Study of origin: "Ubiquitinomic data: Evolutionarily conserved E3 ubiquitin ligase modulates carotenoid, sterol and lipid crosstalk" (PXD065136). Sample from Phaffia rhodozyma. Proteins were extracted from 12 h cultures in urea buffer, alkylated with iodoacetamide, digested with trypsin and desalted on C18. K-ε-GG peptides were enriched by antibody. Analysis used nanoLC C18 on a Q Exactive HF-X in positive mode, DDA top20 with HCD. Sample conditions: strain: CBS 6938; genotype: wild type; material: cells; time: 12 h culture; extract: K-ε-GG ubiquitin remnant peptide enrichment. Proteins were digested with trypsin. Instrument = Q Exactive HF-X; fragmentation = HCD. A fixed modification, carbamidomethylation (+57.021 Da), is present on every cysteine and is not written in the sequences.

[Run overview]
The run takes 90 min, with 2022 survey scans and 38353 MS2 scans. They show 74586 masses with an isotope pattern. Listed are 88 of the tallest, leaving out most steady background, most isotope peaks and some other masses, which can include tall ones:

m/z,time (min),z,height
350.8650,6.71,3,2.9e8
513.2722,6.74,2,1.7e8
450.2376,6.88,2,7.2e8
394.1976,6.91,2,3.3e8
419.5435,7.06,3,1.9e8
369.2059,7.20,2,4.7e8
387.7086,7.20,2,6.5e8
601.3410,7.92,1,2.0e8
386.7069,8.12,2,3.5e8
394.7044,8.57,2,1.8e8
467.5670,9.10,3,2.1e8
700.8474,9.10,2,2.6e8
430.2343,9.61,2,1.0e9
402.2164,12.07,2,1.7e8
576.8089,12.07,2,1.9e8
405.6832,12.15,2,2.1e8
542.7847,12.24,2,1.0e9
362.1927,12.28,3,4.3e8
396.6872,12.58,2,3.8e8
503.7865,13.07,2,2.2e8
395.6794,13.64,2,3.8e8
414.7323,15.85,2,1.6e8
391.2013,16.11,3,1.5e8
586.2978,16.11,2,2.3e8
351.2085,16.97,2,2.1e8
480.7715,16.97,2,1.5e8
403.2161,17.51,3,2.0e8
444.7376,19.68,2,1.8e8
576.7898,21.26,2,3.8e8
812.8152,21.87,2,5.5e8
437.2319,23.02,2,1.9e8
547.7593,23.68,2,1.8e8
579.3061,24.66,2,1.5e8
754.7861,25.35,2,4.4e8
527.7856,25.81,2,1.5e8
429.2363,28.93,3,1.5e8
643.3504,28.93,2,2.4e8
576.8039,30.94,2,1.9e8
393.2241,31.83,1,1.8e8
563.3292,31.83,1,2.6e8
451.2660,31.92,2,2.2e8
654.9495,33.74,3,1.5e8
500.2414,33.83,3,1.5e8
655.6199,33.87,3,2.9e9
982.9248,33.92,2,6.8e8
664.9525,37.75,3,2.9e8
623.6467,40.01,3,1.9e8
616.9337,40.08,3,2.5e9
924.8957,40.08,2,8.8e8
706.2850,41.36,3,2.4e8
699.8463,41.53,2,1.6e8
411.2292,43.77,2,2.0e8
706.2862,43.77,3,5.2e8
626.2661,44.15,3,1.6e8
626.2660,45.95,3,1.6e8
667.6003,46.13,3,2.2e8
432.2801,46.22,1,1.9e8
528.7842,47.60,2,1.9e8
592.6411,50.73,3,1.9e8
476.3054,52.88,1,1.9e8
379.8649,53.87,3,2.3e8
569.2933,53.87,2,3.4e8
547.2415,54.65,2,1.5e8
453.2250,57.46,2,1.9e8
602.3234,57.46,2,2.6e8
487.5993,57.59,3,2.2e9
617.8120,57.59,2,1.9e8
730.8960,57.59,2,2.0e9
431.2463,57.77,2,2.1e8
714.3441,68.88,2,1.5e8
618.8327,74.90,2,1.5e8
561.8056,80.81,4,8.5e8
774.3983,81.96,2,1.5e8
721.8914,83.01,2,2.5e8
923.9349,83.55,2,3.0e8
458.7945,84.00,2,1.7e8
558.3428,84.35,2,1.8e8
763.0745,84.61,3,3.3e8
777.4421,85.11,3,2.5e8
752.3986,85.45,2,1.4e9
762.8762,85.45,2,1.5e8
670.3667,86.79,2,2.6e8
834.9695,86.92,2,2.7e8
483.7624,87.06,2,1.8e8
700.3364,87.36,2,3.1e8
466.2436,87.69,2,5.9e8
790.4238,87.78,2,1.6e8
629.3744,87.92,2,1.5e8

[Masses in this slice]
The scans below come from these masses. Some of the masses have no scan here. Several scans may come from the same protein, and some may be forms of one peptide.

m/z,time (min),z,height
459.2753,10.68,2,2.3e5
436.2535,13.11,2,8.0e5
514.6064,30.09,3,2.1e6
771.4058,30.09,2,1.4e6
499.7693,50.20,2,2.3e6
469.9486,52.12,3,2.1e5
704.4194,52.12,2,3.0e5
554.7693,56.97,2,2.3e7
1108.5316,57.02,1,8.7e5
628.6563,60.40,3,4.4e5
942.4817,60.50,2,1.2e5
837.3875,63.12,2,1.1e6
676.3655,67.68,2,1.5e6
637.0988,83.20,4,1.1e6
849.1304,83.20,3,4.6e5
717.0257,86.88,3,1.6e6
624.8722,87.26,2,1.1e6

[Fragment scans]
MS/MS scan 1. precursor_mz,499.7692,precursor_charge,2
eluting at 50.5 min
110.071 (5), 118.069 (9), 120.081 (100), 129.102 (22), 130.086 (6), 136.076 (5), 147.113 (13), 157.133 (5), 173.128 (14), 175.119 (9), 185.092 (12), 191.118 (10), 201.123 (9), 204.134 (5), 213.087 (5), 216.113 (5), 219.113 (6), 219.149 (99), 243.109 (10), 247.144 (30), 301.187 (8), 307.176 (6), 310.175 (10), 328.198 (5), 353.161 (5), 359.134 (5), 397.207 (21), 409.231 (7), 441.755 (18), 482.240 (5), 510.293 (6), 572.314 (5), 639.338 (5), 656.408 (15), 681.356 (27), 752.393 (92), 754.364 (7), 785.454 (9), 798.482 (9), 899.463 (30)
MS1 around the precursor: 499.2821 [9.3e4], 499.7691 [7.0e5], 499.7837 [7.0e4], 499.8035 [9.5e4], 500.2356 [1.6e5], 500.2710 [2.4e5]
Fragment assignments: 147.113 (y1 +K), 310.175 (y2 +Y), 397.207 (y3 +S), 510.293 (y4 +L), 681.356 (y6 +GN), 752.393 (y7 +A), 899.463 (y8 +F), 247.144 (b2 +VF), 129.102 (y1-H2O), 130.086 (y1-NH3), 219.149 (a2), 173.128 (LS-CO internal), 191.118 (FA-CO internal), 201.123 (LS internal), 219.113 (FA internal), 243.109 (AGN internal), 120.081 (F immonium), 136.076 (Y immonium)
Proposed peptides:
* VFAGNLSYK | firm, 99%

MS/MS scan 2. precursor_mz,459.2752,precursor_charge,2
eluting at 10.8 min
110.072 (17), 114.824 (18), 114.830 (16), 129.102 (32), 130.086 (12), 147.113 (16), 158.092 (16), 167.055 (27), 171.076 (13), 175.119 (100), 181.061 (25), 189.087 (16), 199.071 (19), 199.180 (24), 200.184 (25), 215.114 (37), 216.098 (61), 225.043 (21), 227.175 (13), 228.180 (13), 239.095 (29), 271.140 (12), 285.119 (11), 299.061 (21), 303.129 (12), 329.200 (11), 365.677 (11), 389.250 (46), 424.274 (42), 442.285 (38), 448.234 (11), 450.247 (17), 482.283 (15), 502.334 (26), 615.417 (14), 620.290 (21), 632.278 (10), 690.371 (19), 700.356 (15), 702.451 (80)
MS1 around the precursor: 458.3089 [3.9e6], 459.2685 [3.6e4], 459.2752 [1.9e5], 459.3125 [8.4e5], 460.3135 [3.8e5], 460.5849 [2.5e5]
Fragment assignments: 147.113 (y1 +K), 389.250 (y2 +K(+114.04)), 502.334 (y3 +I), 615.417 (y4 +L), 702.451 (y5 +S), 216.098 (b2 +SQ), 303.129 (b3 +S), 129.102 (y1-H2O), 130.086 (y1-NH3), 199.071 (b2-NH3), 285.119 (b3-H2O)
Proposed peptides:
* SQSLIK(+114.04)K | good, 95%

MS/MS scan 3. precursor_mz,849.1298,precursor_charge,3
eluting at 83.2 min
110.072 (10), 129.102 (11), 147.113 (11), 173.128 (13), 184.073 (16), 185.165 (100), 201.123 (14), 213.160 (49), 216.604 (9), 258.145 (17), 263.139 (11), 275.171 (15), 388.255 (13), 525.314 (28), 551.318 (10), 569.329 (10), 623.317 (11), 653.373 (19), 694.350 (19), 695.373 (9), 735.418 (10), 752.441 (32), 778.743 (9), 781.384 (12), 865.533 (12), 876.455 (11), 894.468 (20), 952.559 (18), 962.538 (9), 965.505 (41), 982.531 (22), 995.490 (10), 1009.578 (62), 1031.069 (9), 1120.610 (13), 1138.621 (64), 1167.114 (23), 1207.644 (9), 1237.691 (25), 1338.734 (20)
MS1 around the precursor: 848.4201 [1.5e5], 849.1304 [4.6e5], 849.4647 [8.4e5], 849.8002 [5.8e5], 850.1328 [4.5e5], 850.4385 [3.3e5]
Fragment assignments: 147.113 (y1 +K), 275.171 (y2 +Q), 388.255 (y3 +L), 525.314 (y4 +H), 653.373 (y5 +Q), 752.441 (y6 +V), 865.533 (y7 +I), 952.559 (y8 +S), 1009.578 (y9 +G), 1138.621 (y10 +E), 1237.691 (y11 +V), 1338.734 (y12 +T), 1167.114 (y21^2), 213.160 (b2 +VI), 623.317 (b6), 694.350 (b7 +A), 781.384 (b8 +S), 894.468 (b9 +L), 965.505 (b10 +A), 1207.644 (b11 +K(+114.04)), 129.102 (y1-H2O), 258.145 (y2-NH3), 735.418 (y6-NH3), 1120.610 (y10-H2O), 876.455 (b9-H2O), 695.373 (b13-H2O^2), 185.165 (a2), 173.128 (SL-CO internal), 201.123 (SL internal), 110.072 (H immonium)
Proposed peptides:
* VIADSHASLAK(+114.04)TVEGSIVQHLQK | firm, 99%

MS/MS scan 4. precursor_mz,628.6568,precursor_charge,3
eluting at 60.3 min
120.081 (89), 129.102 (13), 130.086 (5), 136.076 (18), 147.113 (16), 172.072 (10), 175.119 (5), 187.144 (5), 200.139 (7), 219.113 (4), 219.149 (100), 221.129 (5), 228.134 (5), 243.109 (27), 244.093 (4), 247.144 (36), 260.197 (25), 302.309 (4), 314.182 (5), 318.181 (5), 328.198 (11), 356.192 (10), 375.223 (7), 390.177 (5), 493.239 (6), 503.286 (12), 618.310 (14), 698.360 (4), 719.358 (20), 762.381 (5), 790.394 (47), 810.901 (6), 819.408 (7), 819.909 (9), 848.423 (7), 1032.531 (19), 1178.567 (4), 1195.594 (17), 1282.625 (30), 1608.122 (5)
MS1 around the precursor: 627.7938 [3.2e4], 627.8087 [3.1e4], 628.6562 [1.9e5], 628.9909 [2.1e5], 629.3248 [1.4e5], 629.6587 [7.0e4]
Against scan 1, this peptide measures about 885.42 Da heavier. Shared peaks include that scan's b2 and y1. Shifted by that mass: scan 1's y2 to 1195.594 (y9 here), y3 to 1282.625 (y10 here).
Fragment assignments: 147.113 (y1 +K), 260.197 (y2 +L), 375.223 (y3 +D), 503.286 (y4 +Q), 618.310 (y5 +D), 719.358 (y6 +T), 790.394 (y7 +A), 1032.531 (y8 +K(+114.04)), 1195.594 (y9 +Y), 1282.625 (y10 +S), 698.360 (y11^2 +L), 819.408 (y14^2 +AGN), 247.144 (b2 +VF), 318.181 (b3 +A), 129.102 (y1-H2O), 130.086 (y1-NH3), 1178.567 (y9-NH3), 810.901 (y14-NH3^2), 219.149 (a2), 172.072 (GN internal), 200.139 (NL-CO internal), 219.113 (FA internal), 228.134 (NL internal), 243.109 (AGN internal), 244.093 (DQ internal), 314.182 (K(+114.04)A internal), 356.192 (AGNL internal), 390.177 (FAGN internal), 493.239 (SYK(+114.04) internal), 120.081 (F immonium), 136.076 (Y immonium), 819.909 (y14^2 M+1)
Proposed peptides:
* VFAGNLSYK(+114.04)ATDQDLK | firm, 99%

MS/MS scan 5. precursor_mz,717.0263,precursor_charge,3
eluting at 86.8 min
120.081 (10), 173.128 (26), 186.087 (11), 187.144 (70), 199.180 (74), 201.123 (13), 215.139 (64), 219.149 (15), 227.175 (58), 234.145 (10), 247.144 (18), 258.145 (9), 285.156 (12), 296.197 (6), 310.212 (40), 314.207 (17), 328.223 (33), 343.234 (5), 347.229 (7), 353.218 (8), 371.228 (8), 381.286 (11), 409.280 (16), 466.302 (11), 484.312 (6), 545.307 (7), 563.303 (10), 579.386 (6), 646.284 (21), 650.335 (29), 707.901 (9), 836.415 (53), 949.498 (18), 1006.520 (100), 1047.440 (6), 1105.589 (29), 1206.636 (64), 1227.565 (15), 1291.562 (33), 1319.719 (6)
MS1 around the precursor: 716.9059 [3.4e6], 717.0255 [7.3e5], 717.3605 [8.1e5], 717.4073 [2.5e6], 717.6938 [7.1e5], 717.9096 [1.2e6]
Fragment assignments: 1047.440 (y9), 1291.562 (y11 +PF), 646.284 (y11^2), 215.139 (b2 +TL), 314.207 (b3 +V), 1227.565 (y11-CH4SO), 296.197 (b3-H2O), 187.144 (a2), 285.156 (VAN internal), 120.081 (F immonium)
Proposed peptides:
* TLVFVANLPFSM(+15.99)DDEGLHK | tentative, 60%
Probable second peptide in the scan: ILTVGLWSSELSK [z=2] - 227.175 (b2), 234.145 (y2), 328.223 (b3), 347.229 (y3), 484.312 (b5), 563.303 (y5), 650.335 (y6), 836.415 (y7), 949.498 (y8), 1006.520 (y9), 1105.589 (y10), 1206.636 (y11), 1319.719 (y12)

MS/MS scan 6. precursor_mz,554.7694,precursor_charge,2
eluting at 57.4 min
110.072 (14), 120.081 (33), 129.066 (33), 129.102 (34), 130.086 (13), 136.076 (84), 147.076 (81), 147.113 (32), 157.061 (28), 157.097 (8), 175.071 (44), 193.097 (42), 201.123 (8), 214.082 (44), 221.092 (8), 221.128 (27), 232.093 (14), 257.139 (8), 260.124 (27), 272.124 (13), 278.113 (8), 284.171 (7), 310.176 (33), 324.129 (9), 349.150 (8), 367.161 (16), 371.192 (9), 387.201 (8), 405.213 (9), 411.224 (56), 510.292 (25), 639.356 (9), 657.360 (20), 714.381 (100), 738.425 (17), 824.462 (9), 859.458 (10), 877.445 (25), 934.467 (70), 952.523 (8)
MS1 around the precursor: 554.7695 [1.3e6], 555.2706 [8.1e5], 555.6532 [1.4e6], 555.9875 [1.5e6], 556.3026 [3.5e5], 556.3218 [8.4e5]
Fragment assignments: 147.113 (y1 +K), 310.176 (y2 +Y), 411.224 (y3 +T), 510.292 (y4 +V), 657.360 (y5 +F), 714.381 (y6 +G), 877.445 (y7 +Y), 934.467 (y8 +G), 175.071 (b2 +SS), 232.093 (b3 +G), 129.102 (y1-H2O), 130.086 (y1-NH3), 639.356 (y5-H2O), 157.061 (b2-H2O), 214.082 (b3-H2O), 147.076 (a2), 193.097 (GY-CO internal), 201.123 (VT internal), 221.092 (GY internal), 278.113 (GYG internal), 405.213 (GFVT internal), 120.081 (F immonium), 136.076 (Y immonium)
Proposed peptides:
* SSGYGFVTYK | firm, 99%

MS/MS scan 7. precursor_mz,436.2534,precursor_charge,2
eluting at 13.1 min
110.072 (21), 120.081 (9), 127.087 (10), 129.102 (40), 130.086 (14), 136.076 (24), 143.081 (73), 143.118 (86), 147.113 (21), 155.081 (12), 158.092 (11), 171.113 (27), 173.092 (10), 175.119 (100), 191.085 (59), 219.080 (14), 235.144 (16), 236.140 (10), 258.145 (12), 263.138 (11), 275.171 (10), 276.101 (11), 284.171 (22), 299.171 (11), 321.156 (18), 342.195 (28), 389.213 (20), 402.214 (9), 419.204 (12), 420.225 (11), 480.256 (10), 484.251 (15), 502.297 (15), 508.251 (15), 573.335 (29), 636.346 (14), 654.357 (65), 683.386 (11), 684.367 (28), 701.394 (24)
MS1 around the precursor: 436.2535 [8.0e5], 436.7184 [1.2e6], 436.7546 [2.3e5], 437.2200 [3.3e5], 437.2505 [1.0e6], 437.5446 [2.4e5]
Fragment assignments: 147.113 (y1 +K), 275.171 (y2 +Q), 389.213 (y3 +N), 502.297 (y4 +L), 573.335 (y5 +A), 701.394 (y6 +Q), 171.113 (b2 +AV), 299.171 (b3 +Q), 129.102 (y1-H2O), 130.086 (y1-NH3), 258.145 (y2-NH3), 684.367 (y6-NH3), 143.118 (a2)
Proposed peptides:
* AVQALNQK | firm, 99%

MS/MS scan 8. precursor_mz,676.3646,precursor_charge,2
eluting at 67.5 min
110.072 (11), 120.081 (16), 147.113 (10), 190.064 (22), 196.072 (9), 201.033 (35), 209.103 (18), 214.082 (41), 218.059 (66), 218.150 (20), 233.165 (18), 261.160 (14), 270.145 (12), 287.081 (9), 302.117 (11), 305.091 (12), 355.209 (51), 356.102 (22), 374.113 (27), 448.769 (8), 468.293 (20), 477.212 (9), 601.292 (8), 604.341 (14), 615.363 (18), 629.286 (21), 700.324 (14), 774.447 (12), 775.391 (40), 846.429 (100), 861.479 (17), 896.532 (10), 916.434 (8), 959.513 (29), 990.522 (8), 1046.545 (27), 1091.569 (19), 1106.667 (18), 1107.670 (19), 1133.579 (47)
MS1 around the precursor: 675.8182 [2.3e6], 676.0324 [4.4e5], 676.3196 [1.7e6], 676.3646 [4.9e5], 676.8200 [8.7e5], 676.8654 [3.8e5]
Fragment assignments: 604.341 (y6), 774.447 (y8 +GI), 861.479 (y9 +S), 990.522 (y10 +E), 1091.569 (y11 +T), 261.160 (b2 +LF), 233.165 (a2), 120.081 (F immonium)
Proposed peptides:
* LFTESGISVATAR | good, 90%
Probable second peptide in the scan: GCSSIACFLHAK [z=2] - 147.113 (y1), 218.059 (b2), 218.150 (y2), 305.091 (b3), 355.209 (y3), 468.293 (y4), 615.363 (y5), 775.391 (y6), 846.429 (y7), 959.513 (y8), 1046.545 (y9), 1133.579 (y10)

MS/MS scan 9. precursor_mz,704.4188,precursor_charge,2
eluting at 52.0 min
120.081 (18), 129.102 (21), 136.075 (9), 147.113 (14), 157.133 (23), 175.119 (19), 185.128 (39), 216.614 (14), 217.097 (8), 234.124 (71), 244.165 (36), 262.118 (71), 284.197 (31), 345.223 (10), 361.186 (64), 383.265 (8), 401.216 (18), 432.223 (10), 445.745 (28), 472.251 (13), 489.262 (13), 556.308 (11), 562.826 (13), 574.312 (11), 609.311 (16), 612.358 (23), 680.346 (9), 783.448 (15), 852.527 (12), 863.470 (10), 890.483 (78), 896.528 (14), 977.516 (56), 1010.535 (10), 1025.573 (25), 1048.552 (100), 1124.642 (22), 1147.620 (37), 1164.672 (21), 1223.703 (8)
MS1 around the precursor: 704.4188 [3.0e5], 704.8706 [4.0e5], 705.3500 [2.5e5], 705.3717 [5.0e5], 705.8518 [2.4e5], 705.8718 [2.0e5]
Fragment assignments: 147.113 (y1 +K), 244.165 (y2 +P), 556.308 (y5 +PSQ), 783.448 (y7 +AR), 896.528 (y8 +L), 1025.573 (y9 +E), 1124.642 (y10 +V), 562.826 (y10^2), 1223.703 (y11 +V), 612.358 (y11^2), 185.128 (b2 +AI), 284.197 (b3 +V), 383.265 (b4 +V), 852.527 (b8), 1164.672 (b11 +PSQ), 129.102 (y1-H2O), 157.133 (a2)
Proposed peptides:
* AIVVELARPSQPK | firm, 99%

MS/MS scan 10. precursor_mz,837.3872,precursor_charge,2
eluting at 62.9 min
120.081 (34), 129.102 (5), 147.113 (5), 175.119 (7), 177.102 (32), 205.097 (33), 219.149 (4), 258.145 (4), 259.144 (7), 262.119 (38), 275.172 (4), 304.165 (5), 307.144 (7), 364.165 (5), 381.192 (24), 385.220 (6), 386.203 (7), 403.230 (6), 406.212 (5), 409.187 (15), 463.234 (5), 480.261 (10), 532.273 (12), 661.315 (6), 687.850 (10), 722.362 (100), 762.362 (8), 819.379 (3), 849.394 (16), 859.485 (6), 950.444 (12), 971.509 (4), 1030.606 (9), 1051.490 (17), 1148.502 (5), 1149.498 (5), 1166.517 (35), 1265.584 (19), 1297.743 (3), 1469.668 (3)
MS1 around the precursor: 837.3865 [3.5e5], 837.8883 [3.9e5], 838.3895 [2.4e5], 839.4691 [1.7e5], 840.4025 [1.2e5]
Fragment assignments: 147.113 (y1 +K), 275.172 (y2 +Q), 403.230 (y3 +Q), 532.273 (y4 +E), 661.315 (y5 +E), 762.362 (y6 +T), 849.394 (y7 +S), 950.444 (y8 +T), 1051.490 (y9 +T), 1166.517 (y10 +D), 1265.584 (y11 +V), 1469.668 (y13 +GF), 205.097 (b2 +GF), 262.119 (b3 +G), 409.187 (b4 +F), 129.102 (y1-H2O), 258.145 (y2-NH3), 385.220 (y3-H2O), 386.203 (y3-NH3), 1148.502 (y10-H2O), 1149.498 (y10-NH3), 177.102 (a2), 381.192 (a4), 304.165 (GFV internal), 120.081 (F immonium)
Proposed peptides:
* GFGFVDTTSTEEQQK | firm, 99%

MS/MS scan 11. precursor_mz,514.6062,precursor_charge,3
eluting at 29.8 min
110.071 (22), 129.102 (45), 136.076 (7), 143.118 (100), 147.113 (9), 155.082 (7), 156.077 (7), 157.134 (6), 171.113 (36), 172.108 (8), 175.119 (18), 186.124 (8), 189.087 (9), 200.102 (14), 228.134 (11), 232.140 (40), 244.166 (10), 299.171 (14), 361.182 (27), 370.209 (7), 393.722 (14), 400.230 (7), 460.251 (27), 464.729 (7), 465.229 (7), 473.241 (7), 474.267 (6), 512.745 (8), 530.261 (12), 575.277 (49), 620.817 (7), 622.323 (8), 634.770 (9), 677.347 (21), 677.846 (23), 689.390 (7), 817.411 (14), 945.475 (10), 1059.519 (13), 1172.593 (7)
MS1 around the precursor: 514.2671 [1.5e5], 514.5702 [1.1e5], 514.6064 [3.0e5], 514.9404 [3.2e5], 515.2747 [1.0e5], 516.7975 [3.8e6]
Against scan 7, this peptide measures about 670.30 Da heavier. Recurring here: that scan's b2 and b3. Moved by the same mass: that scan's y1 to 817.411 (y6 here), y2 to 945.475 (y7 here), y3 to 1059.519 (y8 here), y4 to 1172.593 (y9 here).
Fragment assignments: 175.119 (y1 +R), 232.140 (y2 +G), 361.182 (y3 +E), 460.251 (y4 +V), 575.277 (y5 +D), 817.411 (y6 +K(+114.04)), 945.475 (y7 +Q), 473.241 (y7^2), 1059.519 (y8 +N), 530.261 (y8^2), 1172.593 (y9 +L), 622.323 (y10^2 +A), 171.113 (b2 +AV), 299.171 (b3 +Q), 370.209 (b4 +A), 464.729 (y7-NH3^2), 677.347 (y11-H2O^2), 143.118 (a2), 172.108 (QA-CO internal), 200.102 (QA internal), 228.134 (VQ internal), 465.229 (y7-NH3^2 M+1), 677.846 (y11-H2O^2 M+1)
Proposed peptides:
* AVQALNQK(+114.04)DVEGR | firm, 99%

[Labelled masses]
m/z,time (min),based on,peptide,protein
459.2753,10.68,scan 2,SQSLIK(+114.04)K,Cytoplasm protein (A0A0F7SJK3)
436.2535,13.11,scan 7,AVQALNQK,FOG: RRM domain (A0A0F7SM49)
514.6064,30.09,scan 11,AVQALNQK(+114.04)DVEGR,FOG: RRM domain (A0A0F7SM49)
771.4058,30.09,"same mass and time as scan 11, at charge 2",AVQALNQK(+114.04)DVEGR,FOG: RRM domain (A0A0F7SM49)
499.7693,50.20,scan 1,VFAGNLSYK,FOG: RRM domain (A0A0F7SM49)
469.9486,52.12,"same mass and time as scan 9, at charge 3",AIVVELARPSQPK,FOG: RRM domain (A0A0F7SM49)
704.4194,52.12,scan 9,AIVVELARPSQPK,FOG: RRM domain (A0A0F7SM49)
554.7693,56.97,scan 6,SSGYGFVTYK,FOG: RRM domain (A0A0F7SM49)
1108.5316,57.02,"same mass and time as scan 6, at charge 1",SSGYGFVTYK,FOG: RRM domain (A0A0F7SM49)
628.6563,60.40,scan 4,VFAGNLSYK(+114.04)ATDQDLK,FOG: RRM domain (A0A0F7SM49)
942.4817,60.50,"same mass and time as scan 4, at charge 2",VFAGNLSYK(+114.04)ATDQDLK,FOG: RRM domain (A0A0F7SM49)
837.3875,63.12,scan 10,GFGFVDTTSTEEQQK,FOG: RRM domain (A0A0F7SM49)
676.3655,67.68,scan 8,LFTESGISVATAR,FOG: RRM domain (A0A0F7SM49)
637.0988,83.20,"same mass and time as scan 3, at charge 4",VIADSHASLAK(+114.04)TVEGSIVQHLQK,Cytoplasm protein (A0A0F7SJK3)
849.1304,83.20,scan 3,VIADSHASLAK(+114.04)TVEGSIVQHLQK,Cytoplasm protein (A0A0F7SJK3)
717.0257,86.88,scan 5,TLVFVANLPFSM(+15.99)DDEGLHK (uncertain),"FOG: RRM domain (A0A0F7SM49), if the peptide is right"
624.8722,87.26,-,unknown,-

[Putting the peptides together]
- Scans 1, 4, 6, 7, 8, 9, 10 and 11: 8 peptides of FOG: RRM domain (A0A0F7SM49, Phaffia rhodozyma). These scans cover residues 37-52, 74-83, 91-116, 259-271 and 284-298 of its 341 residues. Scan 5 may belong here too.
- Scans 2 and 3: 2 peptides of Cytoplasm protein (A0A0F7SJK3, Phaffia rhodozyma). These scans cover residues 17-23 and 104-126 of its 594 residues.